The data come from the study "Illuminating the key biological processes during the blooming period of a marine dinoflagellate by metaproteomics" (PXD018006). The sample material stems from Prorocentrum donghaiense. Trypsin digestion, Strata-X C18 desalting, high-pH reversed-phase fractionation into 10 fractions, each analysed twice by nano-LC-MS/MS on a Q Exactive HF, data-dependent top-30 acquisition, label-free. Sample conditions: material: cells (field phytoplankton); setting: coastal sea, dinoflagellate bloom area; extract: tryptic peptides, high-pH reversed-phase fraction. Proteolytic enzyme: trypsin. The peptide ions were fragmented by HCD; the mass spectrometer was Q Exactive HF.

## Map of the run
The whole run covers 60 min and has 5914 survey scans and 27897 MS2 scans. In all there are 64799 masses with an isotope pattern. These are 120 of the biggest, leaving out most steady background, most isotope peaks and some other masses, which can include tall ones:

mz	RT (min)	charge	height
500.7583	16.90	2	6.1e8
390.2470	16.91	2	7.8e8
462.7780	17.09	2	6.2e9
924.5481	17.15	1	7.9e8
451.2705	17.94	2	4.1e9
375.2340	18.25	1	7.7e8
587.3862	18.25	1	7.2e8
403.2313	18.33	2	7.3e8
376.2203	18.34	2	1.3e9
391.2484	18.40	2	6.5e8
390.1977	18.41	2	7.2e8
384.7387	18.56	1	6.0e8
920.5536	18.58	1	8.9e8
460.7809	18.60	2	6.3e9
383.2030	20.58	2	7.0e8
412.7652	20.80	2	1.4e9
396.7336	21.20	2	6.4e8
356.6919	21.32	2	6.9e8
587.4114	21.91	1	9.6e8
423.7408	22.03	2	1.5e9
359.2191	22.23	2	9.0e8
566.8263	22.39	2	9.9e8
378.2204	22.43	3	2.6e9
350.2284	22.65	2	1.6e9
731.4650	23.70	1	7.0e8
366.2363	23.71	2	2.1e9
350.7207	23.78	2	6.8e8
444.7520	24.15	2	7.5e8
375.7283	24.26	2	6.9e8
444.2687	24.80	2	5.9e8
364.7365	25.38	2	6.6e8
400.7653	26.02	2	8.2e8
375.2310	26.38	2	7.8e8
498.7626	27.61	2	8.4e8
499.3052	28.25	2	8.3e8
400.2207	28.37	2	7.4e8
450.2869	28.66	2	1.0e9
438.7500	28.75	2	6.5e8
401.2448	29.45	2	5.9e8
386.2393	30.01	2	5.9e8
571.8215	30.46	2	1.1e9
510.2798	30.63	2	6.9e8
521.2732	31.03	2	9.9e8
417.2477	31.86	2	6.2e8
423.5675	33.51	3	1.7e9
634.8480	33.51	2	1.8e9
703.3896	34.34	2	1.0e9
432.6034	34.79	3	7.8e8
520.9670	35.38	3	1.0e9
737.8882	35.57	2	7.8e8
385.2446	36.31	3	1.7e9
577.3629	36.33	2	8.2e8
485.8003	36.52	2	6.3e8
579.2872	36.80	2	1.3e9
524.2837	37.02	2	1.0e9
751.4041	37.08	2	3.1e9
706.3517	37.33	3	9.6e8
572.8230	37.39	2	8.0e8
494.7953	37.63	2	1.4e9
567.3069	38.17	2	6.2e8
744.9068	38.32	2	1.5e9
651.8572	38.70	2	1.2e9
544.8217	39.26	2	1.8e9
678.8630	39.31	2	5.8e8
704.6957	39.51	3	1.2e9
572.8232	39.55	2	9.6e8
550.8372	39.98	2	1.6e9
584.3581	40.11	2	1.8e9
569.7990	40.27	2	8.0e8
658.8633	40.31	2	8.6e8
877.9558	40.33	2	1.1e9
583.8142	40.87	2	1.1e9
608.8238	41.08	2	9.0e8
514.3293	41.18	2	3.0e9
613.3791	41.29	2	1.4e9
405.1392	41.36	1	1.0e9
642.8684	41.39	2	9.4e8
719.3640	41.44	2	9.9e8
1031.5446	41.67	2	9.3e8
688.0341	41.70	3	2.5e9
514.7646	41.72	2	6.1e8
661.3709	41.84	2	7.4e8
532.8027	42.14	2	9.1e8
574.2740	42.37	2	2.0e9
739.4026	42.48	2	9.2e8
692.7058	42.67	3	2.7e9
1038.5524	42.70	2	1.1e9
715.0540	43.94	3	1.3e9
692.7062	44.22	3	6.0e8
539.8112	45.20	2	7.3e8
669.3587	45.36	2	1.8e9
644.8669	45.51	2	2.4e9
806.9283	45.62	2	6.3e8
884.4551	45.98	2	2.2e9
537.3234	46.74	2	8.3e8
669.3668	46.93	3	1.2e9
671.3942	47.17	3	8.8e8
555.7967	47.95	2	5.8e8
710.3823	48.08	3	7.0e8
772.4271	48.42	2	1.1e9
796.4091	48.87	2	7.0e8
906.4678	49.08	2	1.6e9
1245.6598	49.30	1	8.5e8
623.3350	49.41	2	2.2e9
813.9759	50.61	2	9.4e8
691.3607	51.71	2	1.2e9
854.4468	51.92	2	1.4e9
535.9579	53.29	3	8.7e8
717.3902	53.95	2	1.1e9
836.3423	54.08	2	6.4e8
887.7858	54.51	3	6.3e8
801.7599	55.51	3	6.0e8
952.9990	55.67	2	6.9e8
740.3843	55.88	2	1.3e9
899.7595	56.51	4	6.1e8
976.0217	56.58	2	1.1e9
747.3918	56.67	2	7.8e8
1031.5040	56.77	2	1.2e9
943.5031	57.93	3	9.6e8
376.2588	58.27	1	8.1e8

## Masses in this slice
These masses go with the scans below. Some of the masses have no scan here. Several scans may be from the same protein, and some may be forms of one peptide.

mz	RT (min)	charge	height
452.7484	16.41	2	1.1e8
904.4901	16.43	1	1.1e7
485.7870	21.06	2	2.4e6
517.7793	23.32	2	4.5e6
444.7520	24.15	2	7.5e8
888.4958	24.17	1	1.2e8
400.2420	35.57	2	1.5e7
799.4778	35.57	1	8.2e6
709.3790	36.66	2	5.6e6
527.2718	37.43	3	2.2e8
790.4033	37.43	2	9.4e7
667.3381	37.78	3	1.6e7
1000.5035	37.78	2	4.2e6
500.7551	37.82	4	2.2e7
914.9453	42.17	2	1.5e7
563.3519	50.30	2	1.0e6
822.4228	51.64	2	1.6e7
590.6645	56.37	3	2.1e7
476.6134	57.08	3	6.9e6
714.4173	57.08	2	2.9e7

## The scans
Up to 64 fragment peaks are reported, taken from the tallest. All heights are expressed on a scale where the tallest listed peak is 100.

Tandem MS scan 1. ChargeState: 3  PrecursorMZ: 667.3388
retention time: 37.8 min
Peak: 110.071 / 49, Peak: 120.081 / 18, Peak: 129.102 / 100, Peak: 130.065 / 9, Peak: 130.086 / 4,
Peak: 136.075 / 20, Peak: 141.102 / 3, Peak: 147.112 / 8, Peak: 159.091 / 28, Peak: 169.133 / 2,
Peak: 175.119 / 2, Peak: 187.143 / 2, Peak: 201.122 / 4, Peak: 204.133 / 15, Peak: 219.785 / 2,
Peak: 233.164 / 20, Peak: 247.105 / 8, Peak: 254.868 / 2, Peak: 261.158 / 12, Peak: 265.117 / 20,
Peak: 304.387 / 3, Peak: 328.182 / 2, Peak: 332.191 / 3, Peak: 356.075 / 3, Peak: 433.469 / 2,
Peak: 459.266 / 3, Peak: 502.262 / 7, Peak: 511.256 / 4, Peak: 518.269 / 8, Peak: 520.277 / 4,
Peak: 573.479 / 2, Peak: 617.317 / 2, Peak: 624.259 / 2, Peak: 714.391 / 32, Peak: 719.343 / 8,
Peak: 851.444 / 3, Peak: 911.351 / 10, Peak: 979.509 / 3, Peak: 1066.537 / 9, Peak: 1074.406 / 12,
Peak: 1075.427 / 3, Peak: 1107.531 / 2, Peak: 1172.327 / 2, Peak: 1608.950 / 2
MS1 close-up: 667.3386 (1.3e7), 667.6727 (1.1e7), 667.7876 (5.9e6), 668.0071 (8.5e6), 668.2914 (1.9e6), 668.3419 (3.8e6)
Candidate: EYKVDIWSGAHPVWQGK, probability 99%
From: Large ribosomal subunit protein bL31c (PCOR1329_LOCUS4491, A0ABN9PS52, Prorocentrum cordatum)
Fragment matches:
147.112,y1 +K
204.133,y2 +G
332.191,y3 +Q
518.269,y4 +W
714.391,y6 +PV
851.444,y7 +H
979.509,y9 +GA
1066.537,y10 +S
520.277,b4
511.256,b8++
129.102,y1-H2O
130.086,y1-NH3
502.262,b4-H2O
265.117,a2
110.071,imm(H)
136.075,imm(Y)
159.091,imm(W)

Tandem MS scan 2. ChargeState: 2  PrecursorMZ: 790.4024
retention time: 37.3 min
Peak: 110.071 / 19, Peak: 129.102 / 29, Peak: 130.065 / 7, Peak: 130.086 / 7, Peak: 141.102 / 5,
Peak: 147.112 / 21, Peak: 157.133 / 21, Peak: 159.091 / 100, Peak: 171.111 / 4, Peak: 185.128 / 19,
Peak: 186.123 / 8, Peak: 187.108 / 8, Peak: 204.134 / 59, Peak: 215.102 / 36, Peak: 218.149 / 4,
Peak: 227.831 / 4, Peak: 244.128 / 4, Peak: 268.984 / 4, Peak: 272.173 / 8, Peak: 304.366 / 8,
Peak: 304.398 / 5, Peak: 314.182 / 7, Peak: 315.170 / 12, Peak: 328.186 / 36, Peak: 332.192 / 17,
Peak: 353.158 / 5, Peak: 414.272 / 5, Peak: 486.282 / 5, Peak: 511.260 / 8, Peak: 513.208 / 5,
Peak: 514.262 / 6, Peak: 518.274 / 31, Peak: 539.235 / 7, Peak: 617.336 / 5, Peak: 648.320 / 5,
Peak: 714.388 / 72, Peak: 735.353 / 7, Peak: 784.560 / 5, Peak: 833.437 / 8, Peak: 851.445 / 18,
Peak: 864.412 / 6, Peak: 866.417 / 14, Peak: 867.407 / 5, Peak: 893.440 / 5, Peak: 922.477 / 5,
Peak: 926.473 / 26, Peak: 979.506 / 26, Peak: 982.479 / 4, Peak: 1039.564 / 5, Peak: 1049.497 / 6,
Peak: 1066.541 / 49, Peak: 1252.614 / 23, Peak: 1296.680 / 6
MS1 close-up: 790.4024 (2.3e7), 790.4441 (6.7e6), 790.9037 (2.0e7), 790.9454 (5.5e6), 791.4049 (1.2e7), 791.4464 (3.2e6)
Against scan 1, the neutral mass is about 420.20 Da lighter. The peaks in common include scan 1's y1, y2, y3, y4, y6, y7, y9 and y10.
Candidate: VDIWSGAHPVWQGK, probability 99%
From: Large ribosomal subunit protein bL31c (PCOR1329_LOCUS4491, A0ABN9PS52, Prorocentrum cordatum)
Fragment matches:
147.112,y1 +K
204.134,y2 +G
332.192,y3 +Q
518.274,y4 +W
617.336,y5 +V
714.388,y6 +P
851.445,y7 +H
922.477,y8 +A
979.506,y9 +G
1066.541,y10 +S
1252.614,y11 +W
215.102,b2 +VD
328.186,b3 +I
514.262,b4 +W
866.417,b8
129.102,y1-H2O
130.086,y1-NH3
186.123,y2-H2O
314.182,y3-H2O
315.170,y3-NH3
1049.497,y10-NH3
187.108,a2
353.158,internal SGAH
110.071,imm(H)
159.091,imm(W)

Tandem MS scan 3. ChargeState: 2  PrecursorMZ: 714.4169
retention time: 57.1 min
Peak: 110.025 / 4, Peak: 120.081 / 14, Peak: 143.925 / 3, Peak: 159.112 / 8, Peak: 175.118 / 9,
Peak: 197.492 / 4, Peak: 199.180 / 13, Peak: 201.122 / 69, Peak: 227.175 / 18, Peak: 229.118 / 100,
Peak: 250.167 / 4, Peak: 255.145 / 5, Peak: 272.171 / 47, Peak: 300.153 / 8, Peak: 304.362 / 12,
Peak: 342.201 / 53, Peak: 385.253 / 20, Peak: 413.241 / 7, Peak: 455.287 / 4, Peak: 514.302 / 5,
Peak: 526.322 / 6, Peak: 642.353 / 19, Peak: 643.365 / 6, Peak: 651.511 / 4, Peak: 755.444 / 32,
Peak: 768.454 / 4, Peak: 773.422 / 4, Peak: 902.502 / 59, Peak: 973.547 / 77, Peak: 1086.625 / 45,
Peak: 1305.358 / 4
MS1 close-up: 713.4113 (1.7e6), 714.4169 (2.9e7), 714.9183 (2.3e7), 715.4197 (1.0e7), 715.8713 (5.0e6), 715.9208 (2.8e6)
Candidate: DLILAFLQELPR, probability 99%
From: Uncharacterized protein (PCOR1329_LOCUS31574, A0ABN9SQ71, Prorocentrum cordatum)
Fragment matches:
175.118,y1 +R
272.171,y2 +P
385.253,y3 +L
514.302,y4 +E
642.353,y5 +Q
755.444,y6 +L
902.502,y7 +F
973.547,y8 +A
1086.625,y9 +L
229.118,b2 +DL
342.201,b3 +I
455.287,b4 +L
526.322,b5 +A
255.145,y2-NH3
768.454,b7-H2O
201.122,a2
199.180,internal LI-CO
227.175,internal LI
120.081,imm(F)

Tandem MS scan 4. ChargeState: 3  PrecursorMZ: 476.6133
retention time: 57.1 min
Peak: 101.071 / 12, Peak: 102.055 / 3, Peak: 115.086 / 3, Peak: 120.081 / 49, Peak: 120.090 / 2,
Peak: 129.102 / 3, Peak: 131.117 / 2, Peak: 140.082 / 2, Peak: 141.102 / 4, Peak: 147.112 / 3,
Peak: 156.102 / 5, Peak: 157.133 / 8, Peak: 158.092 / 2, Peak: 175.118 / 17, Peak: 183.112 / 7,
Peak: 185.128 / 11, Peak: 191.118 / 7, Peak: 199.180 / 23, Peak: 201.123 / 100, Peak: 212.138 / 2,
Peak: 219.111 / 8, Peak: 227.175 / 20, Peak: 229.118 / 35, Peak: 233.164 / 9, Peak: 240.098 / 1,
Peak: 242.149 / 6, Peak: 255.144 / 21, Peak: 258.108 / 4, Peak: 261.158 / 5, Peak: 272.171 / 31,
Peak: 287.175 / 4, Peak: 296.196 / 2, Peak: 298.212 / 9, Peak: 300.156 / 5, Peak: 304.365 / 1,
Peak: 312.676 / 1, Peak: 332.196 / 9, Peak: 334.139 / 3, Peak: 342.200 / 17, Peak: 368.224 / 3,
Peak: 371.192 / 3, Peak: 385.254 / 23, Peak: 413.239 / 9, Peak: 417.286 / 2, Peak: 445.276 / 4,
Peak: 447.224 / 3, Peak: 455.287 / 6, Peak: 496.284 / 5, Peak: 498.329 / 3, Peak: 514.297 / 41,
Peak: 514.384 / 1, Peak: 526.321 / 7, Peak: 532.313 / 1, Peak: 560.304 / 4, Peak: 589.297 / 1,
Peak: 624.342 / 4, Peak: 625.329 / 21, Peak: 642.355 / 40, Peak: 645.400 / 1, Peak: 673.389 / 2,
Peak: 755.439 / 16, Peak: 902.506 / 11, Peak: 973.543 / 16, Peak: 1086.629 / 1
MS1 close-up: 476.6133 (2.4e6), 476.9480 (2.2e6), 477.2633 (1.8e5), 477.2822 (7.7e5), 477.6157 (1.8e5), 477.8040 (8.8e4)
Same neutral mass as scan 3, in a different charge state and at about the same time. Shared peaks include that scan's y2, y3, y4, y5, y6, y7, y8 and y9.
Candidate: DLILAFLQELPR, probability 99%
From: Uncharacterized protein (PCOR1329_LOCUS31574, A0ABN9SQ71, Prorocentrum cordatum)
Fragment matches:
175.118,y1 +R
272.171,y2 +P
385.254,y3 +L
514.297,y4 +E
642.355,y5 +Q
755.439,y6 +L
902.506,y7 +F
973.543,y8 +A
1086.629,y9 +L
229.118,b2 +DL
342.200,b3 +I
455.287,b4 +L
526.321,b5 +A
673.389,b6 +F
158.092,y1-NH3
255.144,y2-NH3
368.224,y3-NH3
496.284,y4-H2O
624.342,y5-H2O
625.329,y5-NH3
312.676,y5-H2O++
201.123,a2
498.329,a5
157.133,internal LA-CO
185.128,internal LA
191.118,internal AF-CO
199.180,internal LI-CO
219.111,internal AF
227.175,internal LI
233.164,internal FL-CO
240.098,internal QE-H2O
242.149,internal LQ
258.108,internal QE
261.158,internal FL
298.212,internal ILA
332.196,internal LAF
371.192,internal LQE
445.276,internal ILAF
101.071,imm(Q)
102.055,imm(E)
120.081,imm(F)

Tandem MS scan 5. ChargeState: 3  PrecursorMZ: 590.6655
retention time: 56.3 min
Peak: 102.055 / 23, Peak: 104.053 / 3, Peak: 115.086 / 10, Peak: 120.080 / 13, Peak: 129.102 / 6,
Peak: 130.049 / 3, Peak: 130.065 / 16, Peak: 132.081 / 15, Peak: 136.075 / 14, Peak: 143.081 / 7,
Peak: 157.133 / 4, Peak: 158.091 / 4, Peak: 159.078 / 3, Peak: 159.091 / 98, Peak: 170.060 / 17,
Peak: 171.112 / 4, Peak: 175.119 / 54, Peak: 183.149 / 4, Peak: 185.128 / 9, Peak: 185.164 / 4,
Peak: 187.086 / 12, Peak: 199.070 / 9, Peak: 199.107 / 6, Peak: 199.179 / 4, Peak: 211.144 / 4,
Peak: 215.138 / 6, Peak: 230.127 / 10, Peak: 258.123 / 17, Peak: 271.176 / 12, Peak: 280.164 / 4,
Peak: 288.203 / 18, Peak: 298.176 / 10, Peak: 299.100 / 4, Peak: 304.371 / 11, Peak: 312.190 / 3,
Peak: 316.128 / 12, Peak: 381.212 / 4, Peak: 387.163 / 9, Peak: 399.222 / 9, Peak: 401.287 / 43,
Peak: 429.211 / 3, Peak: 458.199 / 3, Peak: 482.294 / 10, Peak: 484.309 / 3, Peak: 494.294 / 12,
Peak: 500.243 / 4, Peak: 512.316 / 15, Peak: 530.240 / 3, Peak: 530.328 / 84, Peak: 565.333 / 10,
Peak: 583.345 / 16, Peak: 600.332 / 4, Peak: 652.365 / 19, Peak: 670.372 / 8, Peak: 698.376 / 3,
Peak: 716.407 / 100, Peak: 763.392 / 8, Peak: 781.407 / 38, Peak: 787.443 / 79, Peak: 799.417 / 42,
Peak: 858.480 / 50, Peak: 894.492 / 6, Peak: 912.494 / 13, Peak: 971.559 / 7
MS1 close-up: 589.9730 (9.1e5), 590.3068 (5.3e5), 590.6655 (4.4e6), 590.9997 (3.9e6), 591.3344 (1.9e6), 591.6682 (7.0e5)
Candidate: APLSLTSELAAWELIR, probability 98%
From: Rubisco LSMT substrate-binding domain-containing protein (PCOR1329_LOCUS13215, A0ABN9QQH0, Prorocentrum cordatum)
Fragment matches:
175.119,y1 +R
288.203,y2 +I
401.287,y3 +L
530.328,y4 +E
716.407,y5 +W
787.443,y6 +A
858.480,y7 +A
971.559,y8 +L
482.294,b5
583.345,b6 +T
670.372,b7 +S
799.417,b8 +E
912.494,b9 +L
158.091,y1-NH3
271.176,y2-NH3
512.316,y4-H2O
565.333,b6-H2O
652.365,b7-H2O
781.407,b8-H2O
894.492,b9-H2O
115.086,internal AA-CO
143.081,internal AA
157.133,internal LA-CO
183.149,internal PL-CO
185.128,internal LA
211.144,internal PL
215.138,internal LT
230.127,internal AW-CO
258.123,internal AW
280.164,internal PLS-H2O
298.176,internal PLS
316.128,internal WE
387.163,internal AWE
429.211,internal WEL
458.199,internal AAWE
102.055,imm(E)
159.091,imm(W)

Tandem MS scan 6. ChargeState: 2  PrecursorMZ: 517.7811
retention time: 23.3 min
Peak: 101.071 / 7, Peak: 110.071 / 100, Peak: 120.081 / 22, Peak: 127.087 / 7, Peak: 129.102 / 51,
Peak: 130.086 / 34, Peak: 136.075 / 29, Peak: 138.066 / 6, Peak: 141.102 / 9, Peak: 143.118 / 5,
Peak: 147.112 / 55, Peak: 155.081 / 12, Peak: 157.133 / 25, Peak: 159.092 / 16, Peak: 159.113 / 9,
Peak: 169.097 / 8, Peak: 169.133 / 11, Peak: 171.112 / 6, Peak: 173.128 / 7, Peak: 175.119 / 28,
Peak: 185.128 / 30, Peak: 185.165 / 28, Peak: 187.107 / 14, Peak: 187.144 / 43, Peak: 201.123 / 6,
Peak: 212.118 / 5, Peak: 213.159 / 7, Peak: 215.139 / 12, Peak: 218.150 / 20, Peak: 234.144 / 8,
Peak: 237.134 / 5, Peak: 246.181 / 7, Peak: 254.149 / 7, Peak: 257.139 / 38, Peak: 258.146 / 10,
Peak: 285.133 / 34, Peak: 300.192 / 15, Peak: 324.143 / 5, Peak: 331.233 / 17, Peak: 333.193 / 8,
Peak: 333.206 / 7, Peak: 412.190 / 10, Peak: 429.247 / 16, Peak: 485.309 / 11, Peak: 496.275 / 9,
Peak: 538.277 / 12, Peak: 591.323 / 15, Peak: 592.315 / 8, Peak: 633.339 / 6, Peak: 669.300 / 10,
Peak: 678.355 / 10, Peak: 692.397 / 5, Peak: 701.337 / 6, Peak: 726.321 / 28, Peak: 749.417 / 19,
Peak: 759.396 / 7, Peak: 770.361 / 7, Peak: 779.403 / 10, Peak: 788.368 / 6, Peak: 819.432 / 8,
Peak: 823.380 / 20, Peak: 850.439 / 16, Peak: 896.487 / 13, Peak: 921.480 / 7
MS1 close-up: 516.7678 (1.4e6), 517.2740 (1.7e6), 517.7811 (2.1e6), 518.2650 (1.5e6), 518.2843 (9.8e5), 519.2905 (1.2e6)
Candidate: HFGPVYSVK isolated at M+1, probability 99%
From: Dynein intermediate chain 3, ciliary (PCOR1329_LOCUS56323, A0ABN9VDY6, Prorocentrum cordatum)
Fragment matches:
147.112,y1 +K
246.181,y2 +V
496.275,y4 +YS
692.397,y6 +PV
749.417,y7 +G
896.487,y8 +F
285.133,b2 +HF
538.277,b5 +GPV
701.337,b6 +Y
788.368,b7 +S
129.102,y1-H2O
130.086,y1-NH3
324.143,b3-H2O
770.361,b7-H2O
257.139,a2
254.149,internal GPV
110.071,imm(H)
120.081,imm(F)
136.075,imm(Y)

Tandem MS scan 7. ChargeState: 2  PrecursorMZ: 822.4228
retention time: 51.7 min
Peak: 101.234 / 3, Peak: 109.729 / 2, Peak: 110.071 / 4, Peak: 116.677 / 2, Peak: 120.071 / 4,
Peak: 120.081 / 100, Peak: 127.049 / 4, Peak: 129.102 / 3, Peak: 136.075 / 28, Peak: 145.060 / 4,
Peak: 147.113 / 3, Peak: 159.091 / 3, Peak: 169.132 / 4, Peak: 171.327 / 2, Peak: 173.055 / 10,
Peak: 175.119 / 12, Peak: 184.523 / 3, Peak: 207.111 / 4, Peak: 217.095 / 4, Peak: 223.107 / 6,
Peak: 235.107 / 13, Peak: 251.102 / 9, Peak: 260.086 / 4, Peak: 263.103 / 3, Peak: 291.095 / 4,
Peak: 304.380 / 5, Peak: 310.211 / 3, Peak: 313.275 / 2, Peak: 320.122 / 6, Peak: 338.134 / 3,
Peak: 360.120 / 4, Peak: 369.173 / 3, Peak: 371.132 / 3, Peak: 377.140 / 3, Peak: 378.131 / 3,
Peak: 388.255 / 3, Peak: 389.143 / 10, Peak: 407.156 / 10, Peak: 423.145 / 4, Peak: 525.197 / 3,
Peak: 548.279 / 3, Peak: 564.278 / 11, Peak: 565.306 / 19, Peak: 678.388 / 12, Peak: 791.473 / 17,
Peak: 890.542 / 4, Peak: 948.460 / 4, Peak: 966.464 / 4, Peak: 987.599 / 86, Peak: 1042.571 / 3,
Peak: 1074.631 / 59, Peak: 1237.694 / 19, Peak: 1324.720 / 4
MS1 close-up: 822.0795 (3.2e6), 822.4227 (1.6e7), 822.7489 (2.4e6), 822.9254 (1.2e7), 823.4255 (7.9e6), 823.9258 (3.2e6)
Candidate: GDFSYSPVLINYLR, probability 99%
From: FAD-binding domain-containing protein (PCOR1329_LOCUS85763, A0ABN9YGY2, Prorocentrum cordatum)
Fragment matches:
175.119,y1 +R
565.306,y4 +NYL
678.388,y5 +I
791.473,y6 +L
890.542,y7 +V
987.599,y8 +P
1074.631,y9 +S
1237.694,y10 +Y
1324.720,y11 +S
173.055,b2 +GD
320.122,b3 +F
407.156,b4 +S
966.464,b9
548.279,y4-NH3
389.143,b4-H2O
145.060,a2
207.111,internal FS-CO
217.095,internal FS-H2O
223.107,internal SY-CO
235.107,internal FS
251.102,internal SY
263.103,internal DF
310.211,internal PVL
338.134,internal SYS
120.081,imm(F)
136.075,imm(Y)

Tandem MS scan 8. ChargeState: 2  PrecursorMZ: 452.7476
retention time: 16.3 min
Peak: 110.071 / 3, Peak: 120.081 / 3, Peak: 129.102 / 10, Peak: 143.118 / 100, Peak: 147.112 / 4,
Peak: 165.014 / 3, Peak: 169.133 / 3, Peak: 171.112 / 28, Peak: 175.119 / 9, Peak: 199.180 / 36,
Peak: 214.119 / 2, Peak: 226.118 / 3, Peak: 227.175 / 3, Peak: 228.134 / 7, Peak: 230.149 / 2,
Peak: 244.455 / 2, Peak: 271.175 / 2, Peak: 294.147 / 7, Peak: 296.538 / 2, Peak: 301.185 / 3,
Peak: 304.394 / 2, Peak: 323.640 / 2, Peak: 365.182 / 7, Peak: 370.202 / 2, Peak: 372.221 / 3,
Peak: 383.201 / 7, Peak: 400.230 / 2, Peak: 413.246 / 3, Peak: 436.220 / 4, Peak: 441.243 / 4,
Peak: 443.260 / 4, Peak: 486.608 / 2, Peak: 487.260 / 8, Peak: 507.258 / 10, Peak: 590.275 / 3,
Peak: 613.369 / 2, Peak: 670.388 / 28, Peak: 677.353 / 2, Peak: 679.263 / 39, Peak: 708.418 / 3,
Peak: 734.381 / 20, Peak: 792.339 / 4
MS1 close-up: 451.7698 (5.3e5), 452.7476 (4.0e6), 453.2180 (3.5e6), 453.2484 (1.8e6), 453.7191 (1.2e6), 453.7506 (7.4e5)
Candidate: AVGGIAAAM(+15.99)K, probability 99%
From: Uncharacterized protein (PCOR1329_LOCUS84267, A0ABN9YE47, Prorocentrum cordatum)
Fragment matches:
147.112,y1 +K
294.147,y2 +M(+15.99)
365.182,y3 +A
436.220,y4 +A
507.258,y5 +A
677.353,y7 +GI
734.381,y8 +G
171.112,b2 +AV
228.134,b3 +G
129.102,y1-H2O
230.149,y2-CH4SO
301.185,y3-CH4SO
372.221,y4-CH4SO
443.260,y5-CH4SO
670.388,y8-CH4SO
143.118,a2
214.119,internal VGG

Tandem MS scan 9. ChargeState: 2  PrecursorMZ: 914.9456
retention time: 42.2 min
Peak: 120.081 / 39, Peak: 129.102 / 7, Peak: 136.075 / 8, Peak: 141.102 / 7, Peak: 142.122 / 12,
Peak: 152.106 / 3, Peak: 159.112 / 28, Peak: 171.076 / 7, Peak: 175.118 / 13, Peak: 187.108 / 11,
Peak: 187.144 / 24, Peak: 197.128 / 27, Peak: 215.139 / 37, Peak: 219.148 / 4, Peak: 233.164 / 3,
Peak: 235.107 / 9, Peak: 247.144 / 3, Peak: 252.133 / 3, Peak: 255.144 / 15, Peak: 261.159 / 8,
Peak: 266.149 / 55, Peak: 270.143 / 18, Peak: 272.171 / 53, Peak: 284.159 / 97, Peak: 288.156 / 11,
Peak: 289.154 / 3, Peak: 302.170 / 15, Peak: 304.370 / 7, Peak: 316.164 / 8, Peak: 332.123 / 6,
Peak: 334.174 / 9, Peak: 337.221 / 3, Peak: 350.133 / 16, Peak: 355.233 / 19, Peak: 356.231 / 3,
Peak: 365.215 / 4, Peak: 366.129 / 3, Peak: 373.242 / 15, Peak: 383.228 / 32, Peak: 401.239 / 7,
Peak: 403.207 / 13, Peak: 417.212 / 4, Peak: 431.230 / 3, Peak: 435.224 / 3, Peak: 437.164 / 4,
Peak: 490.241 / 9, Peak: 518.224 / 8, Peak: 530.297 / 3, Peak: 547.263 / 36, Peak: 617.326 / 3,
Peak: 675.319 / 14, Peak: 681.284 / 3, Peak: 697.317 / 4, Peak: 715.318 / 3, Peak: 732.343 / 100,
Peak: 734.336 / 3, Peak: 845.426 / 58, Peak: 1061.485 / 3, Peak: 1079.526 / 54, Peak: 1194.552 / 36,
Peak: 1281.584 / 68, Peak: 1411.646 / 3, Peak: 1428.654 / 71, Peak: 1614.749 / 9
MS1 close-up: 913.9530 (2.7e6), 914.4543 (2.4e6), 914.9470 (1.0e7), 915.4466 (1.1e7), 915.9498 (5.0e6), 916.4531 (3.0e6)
Candidate: LTSVFSDYALGQGSMPR, probability 99%
From: Uncharacterized protein (PCOR1329_LOCUS34510, A0ABN9T128, Prorocentrum cordatum)
Fragment matches:
175.118,y1 +R
272.171,y2 +P
403.207,y3 +M
490.241,y4 +S
547.263,y5 +G
675.319,y6 +Q
732.343,y7 +G
845.426,y8 +L
1079.526,y10 +YA
1194.552,y11 +D
1281.584,y12 +S
1428.654,y13 +F
1614.749,y15 +SV
215.139,b2 +LT
302.170,b3 +S
401.239,b4 +V
255.144,y2-NH3
715.318,y7-NH3
197.128,b2-H2O
284.159,b3-H2O
383.228,b4-H2O
530.297,b5-H2O
617.326,b6-H2O
187.144,a2
373.242,a4
159.112,internal SV-CO
187.108,internal SV
219.148,internal VF-CO
235.107,internal FS
247.144,internal VF
270.143,internal TSV-H2O
288.156,internal TSV
316.164,internal SVF-H2O
332.123,internal FSD-H2O
334.174,internal SVF
350.133,internal FSD
366.129,internal SDY
435.224,internal TSVF
437.164,internal SDYA
120.081,imm(F)
136.075,imm(Y)

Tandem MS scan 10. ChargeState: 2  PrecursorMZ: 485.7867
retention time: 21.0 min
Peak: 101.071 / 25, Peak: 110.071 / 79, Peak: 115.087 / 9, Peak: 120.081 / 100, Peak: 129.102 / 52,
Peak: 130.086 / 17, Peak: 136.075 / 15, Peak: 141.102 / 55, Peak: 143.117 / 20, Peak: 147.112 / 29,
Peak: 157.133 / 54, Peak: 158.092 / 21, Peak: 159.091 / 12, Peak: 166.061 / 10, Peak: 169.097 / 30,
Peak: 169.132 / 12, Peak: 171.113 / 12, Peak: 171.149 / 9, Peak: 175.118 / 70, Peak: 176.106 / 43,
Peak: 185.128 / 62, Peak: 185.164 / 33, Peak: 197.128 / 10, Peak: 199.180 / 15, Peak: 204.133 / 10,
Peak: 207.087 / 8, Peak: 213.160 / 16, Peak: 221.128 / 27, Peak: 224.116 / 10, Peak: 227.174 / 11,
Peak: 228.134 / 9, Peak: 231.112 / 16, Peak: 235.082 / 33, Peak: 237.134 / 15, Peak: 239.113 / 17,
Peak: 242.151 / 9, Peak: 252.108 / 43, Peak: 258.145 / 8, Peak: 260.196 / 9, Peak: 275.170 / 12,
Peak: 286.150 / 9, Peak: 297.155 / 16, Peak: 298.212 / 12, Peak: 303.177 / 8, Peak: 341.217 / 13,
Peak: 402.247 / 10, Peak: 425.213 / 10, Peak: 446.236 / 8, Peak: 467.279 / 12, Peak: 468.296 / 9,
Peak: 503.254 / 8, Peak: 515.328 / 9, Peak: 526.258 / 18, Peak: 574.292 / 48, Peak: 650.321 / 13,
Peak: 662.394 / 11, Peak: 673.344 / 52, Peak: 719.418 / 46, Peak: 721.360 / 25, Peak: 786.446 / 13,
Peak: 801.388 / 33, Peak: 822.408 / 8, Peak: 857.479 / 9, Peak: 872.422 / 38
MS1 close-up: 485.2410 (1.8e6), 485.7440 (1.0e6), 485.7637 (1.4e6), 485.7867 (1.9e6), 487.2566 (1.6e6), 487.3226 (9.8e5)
Candidate: IAIVGANGAGK, probability 99%
From: ABC transporter domain-containing protein (PCOR1329_LOCUS79153, A0ABN9XRH1, Prorocentrum cordatum)
Fragment matches:
147.112,y1 +K
204.133,y2 +G
275.170,y3 +A
446.236,y5 +NG
574.292,y7 +GA
786.446,y9 +IV
857.479,y10 +A
185.128,b2 +IA
298.212,b3 +I
129.102,y1-H2O
130.086,y1-NH3
258.145,y3-NH3
157.133,a2

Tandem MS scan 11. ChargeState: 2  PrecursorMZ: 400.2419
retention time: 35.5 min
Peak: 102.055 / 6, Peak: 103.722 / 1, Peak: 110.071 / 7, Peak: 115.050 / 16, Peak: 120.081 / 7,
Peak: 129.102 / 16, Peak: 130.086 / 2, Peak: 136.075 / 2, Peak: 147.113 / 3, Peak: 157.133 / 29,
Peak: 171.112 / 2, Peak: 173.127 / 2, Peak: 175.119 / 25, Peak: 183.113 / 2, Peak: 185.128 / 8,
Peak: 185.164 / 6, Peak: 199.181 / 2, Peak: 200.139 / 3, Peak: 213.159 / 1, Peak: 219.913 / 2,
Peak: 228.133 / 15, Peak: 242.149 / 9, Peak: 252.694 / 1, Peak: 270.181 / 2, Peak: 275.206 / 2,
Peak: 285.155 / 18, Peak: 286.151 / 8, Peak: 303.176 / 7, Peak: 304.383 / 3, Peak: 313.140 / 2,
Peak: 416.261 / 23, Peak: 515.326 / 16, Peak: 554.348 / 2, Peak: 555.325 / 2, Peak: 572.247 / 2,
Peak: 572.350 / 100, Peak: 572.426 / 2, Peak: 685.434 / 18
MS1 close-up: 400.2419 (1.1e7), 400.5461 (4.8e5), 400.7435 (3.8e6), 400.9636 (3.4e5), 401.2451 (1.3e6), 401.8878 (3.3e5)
Candidate: NLGIVQR, probability 85%
From: Uncharacterized protein (PCOR1329_LOCUS17419, A0ABN9R733, Prorocentrum cordatum)
Fragment matches:
175.119,y1 +R
303.176,y2 +Q
515.326,y4 +IV
572.350,y5 +G
685.434,y6 +L
228.133,b2 +NL
285.155,b3 +G
286.151,y2-NH3
555.325,y5-NH3
200.139,a2
171.112,internal LG
185.164,internal IV-CO
213.159,internal IV
270.181,internal GIV

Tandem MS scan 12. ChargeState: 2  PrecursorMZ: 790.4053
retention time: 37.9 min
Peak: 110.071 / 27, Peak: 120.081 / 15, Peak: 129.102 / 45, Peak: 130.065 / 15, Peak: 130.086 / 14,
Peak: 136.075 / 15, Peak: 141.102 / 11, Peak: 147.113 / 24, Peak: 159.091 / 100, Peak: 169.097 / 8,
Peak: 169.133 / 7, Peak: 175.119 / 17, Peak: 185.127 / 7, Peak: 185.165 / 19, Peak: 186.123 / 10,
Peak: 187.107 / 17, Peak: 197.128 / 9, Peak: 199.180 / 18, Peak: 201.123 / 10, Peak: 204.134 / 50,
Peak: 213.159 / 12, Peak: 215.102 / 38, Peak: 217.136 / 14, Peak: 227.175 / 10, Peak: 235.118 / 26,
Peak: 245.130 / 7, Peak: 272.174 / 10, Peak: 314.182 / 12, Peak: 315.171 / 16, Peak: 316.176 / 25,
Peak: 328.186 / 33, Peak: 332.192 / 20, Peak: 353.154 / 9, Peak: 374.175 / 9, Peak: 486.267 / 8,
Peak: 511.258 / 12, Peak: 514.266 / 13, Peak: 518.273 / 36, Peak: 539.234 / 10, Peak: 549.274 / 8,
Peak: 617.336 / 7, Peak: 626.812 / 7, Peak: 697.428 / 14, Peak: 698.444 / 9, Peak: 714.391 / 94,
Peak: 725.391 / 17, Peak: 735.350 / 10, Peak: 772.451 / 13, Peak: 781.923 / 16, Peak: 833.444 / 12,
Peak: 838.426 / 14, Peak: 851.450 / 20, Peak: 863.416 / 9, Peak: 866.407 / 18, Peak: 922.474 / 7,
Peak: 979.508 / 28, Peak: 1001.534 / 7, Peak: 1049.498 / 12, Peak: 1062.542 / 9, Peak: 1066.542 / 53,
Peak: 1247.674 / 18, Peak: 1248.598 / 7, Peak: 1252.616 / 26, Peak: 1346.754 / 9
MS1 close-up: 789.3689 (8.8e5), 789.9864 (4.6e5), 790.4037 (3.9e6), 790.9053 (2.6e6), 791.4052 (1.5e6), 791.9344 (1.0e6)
The same precursor as scan 2. The peaks in common include scan 2's y3, y4, y5, y6, y7, y9, y10 and y11.
Candidate: VDIWSGAHPVWQGK, probability 99%
From: Large ribosomal subunit protein bL31c (PCOR1329_LOCUS4491, A0ABN9PS52, Prorocentrum cordatum)
Fragment matches:
147.113,y1 +K
204.134,y2 +G
332.192,y3 +Q
518.273,y4 +W
617.336,y5 +V
714.391,y6 +P
851.450,y7 +H
979.508,y9 +GA
1066.542,y10 +S
1252.616,y11 +W
626.812,y11++
215.102,b2 +VD
328.186,b3 +I
514.266,b4 +W
866.407,b8
1062.542,b10 +PV
1248.598,b11 +W
129.102,y1-H2O
130.086,y1-NH3
186.123,y2-H2O
314.182,y3-H2O
187.107,a2
486.267,a4
169.133,internal PV-CO
197.128,internal PV
235.118,internal HP
353.154,internal SGAH
110.071,imm(H)
159.091,imm(W)

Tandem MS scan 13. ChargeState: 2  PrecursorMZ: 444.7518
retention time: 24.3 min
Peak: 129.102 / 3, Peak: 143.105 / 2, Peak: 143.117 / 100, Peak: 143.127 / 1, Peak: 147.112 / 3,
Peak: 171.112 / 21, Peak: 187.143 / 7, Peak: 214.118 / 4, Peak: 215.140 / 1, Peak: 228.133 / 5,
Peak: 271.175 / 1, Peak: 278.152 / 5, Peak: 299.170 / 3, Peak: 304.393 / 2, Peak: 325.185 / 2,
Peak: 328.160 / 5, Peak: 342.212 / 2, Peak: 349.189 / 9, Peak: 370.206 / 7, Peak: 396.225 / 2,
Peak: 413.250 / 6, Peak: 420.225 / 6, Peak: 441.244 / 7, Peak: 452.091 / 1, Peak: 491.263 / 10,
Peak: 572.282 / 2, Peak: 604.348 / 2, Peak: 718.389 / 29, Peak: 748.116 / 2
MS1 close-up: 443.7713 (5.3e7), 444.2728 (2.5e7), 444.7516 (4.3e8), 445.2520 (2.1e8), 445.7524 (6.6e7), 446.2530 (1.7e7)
Compared with scan 8, the neutral mass is about 15.99 Da lighter. Recurring here: that scan's b2, b3 and y1. Moved by the same mass: scan 8's y2 to 278.152, y3 to 349.189, y4 to 420.225, y5 to 491.263, y8 to 718.389.
Candidate: AVGGIAAAMK, probability 99%
From: Uncharacterized protein (PCOR1329_LOCUS84267, A0ABN9YE47, Prorocentrum cordatum)
Fragment matches:
147.112,y1 +K
278.152,y2 +M
349.189,y3 +A
420.225,y4 +A
491.263,y5 +A
604.348,y6 +I
718.389,y8 +GG
171.112,b2 +AV
228.133,b3 +G
129.102,y1-H2O
143.117,a2
214.118,internal VGG
299.170,internal GGIA

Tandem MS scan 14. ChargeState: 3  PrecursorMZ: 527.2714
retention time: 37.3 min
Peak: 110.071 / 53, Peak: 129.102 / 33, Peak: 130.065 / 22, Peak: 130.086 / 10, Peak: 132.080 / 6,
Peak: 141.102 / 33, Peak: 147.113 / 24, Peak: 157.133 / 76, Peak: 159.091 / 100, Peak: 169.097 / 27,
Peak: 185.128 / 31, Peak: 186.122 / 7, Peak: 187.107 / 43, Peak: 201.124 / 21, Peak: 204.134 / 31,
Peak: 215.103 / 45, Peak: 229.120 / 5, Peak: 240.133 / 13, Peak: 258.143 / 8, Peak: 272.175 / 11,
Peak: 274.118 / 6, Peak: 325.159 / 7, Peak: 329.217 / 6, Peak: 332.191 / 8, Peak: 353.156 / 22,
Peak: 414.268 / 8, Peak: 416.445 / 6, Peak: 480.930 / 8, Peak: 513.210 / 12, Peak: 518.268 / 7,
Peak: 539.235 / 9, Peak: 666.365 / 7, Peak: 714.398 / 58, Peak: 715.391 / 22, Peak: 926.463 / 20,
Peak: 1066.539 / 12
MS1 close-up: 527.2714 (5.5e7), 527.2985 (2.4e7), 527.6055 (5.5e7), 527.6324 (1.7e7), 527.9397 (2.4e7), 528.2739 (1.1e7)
Same neutral mass as scan 2, at another charge and at about the same time. Shared peaks include that scan's b2, y1, y2, y3, y4, y6 and y10.
Candidate: VDIWSGAHPVWQGK, probability 99%
From: Large ribosomal subunit protein bL31c (PCOR1329_LOCUS4491, A0ABN9PS52, Prorocentrum cordatum)
Fragment matches:
147.113,y1 +K
204.134,y2 +G
332.191,y3 +Q
518.268,y4 +W
714.398,y6 +PV
1066.539,y10
215.103,b2 +VD
129.102,y1-H2O
130.086,y1-NH3
186.122,y2-H2O
187.107,a2
274.118,internal WS
353.156,internal SGAH
110.071,imm(H)
159.091,imm(W)

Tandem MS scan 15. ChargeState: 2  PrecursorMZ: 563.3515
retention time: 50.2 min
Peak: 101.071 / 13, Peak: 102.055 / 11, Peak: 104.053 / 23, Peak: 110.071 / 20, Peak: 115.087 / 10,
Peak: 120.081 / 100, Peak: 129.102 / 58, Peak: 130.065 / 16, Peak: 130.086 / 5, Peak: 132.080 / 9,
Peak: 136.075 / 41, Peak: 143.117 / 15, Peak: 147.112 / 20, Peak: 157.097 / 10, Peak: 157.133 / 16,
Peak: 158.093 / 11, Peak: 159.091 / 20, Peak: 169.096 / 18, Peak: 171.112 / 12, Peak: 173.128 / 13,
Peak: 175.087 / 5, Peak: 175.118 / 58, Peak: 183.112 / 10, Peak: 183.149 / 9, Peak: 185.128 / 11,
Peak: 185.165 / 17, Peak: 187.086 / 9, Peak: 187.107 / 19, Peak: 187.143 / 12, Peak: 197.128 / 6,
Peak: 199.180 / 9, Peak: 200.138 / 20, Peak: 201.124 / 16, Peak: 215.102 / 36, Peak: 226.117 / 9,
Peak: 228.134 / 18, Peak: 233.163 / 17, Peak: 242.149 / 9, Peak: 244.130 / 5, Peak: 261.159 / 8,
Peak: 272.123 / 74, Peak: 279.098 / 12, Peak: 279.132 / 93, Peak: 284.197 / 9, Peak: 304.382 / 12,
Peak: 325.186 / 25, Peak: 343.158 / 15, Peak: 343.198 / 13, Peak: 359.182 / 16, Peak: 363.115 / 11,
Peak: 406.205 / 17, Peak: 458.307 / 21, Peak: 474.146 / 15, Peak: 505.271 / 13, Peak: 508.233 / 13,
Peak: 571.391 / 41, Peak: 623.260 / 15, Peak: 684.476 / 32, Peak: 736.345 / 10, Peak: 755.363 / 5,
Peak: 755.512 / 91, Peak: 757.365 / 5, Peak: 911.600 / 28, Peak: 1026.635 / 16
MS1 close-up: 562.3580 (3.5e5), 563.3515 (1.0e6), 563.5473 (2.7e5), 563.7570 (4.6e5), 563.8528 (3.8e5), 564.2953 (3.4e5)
Candidate: VDGVAILAVLR, probability 99%
From: Nudix hydrolase domain-containing protein (PCOR1329_LOCUS66164, A0ABN9WCT6, Prorocentrum cordatum)
Fragment matches:
175.118,y1 +R
458.307,y4 +AVL
571.391,y5 +L
684.476,y6 +I
755.512,y7 +A
911.600,y9 +GV
1026.635,y10 +D
215.102,b2 +VD
272.123,b3 +G
158.093,y1-NH3
187.107,a2
244.130,a3
228.134,internal GVA
284.197,internal VAI
343.158,internal DGVA

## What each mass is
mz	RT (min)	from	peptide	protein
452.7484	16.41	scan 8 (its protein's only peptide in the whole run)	AVGGIAAAM(+15.99)K	Uncharacterized protein (A0ABN9YE47) (rests on one peptide)
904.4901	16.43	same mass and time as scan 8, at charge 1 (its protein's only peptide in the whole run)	AVGGIAAAM(+15.99)K	Uncharacterized protein (A0ABN9YE47) (rests on one peptide)
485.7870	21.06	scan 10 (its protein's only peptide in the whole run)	IAIVGANGAGK	ABC transporter domain-containing protein (A0ABN9XRH1) (rests on one peptide)
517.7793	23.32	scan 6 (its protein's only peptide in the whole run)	HFGPVYSVK isolated at M+1	Dynein intermediate chain 3, ciliary (A0ABN9VDY6) (rests on one peptide)
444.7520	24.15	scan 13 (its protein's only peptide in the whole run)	AVGGIAAAMK	Uncharacterized protein (A0ABN9YE47) (rests on one peptide)
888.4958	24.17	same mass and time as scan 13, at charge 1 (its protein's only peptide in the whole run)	AVGGIAAAMK	Uncharacterized protein (A0ABN9YE47) (rests on one peptide)
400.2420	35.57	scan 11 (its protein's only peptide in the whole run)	NLGIVQR	Uncharacterized protein (A0ABN9R733) (rests on one peptide)
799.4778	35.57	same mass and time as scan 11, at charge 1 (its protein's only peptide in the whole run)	NLGIVQR	Uncharacterized protein (A0ABN9R733) (rests on one peptide)
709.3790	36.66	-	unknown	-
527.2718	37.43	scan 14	VDIWSGAHPVWQGK	Large ribosomal subunit protein bL31c (A0ABN9PS52)
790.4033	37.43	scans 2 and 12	VDIWSGAHPVWQGK	Large ribosomal subunit protein bL31c (A0ABN9PS52)
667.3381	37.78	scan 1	EYKVDIWSGAHPVWQGK	Large ribosomal subunit protein bL31c (A0ABN9PS52)
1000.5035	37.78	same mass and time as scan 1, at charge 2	EYKVDIWSGAHPVWQGK	Large ribosomal subunit protein bL31c (A0ABN9PS52)
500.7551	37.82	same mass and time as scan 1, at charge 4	EYKVDIWSGAHPVWQGK	Large ribosomal subunit protein bL31c (A0ABN9PS52)
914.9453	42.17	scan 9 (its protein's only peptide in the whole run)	LTSVFSDYALGQGSMPR	Uncharacterized protein (A0ABN9T128) (rests on one peptide)
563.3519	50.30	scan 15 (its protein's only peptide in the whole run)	VDGVAILAVLR	Nudix hydrolase domain-containing protein (A0ABN9WCT6) (rests on one peptide)
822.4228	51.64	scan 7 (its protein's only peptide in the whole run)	GDFSYSPVLINYLR	FAD-binding domain-containing protein (A0ABN9YGY2) (rests on one peptide)
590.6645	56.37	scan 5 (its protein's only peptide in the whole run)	APLSLTSELAAWELIR	Rubisco LSMT substrate-binding domain-containing protein (A0ABN9QQH0) (rests on one peptide)
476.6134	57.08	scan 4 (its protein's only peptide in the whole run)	DLILAFLQELPR	Uncharacterized protein (A0ABN9SQ71) (rests on one peptide)
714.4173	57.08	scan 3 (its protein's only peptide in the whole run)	DLILAFLQELPR	Uncharacterized protein (A0ABN9SQ71) (rests on one peptide)

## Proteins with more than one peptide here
- Scans 1, 2, 12 and 14: 2 peptides of Large ribosomal subunit protein bL31c (PCOR1329_LOCUS4491, A0ABN9PS52, Prorocentrum cordatum). These scans cover residues 118-134 of its 188 residues.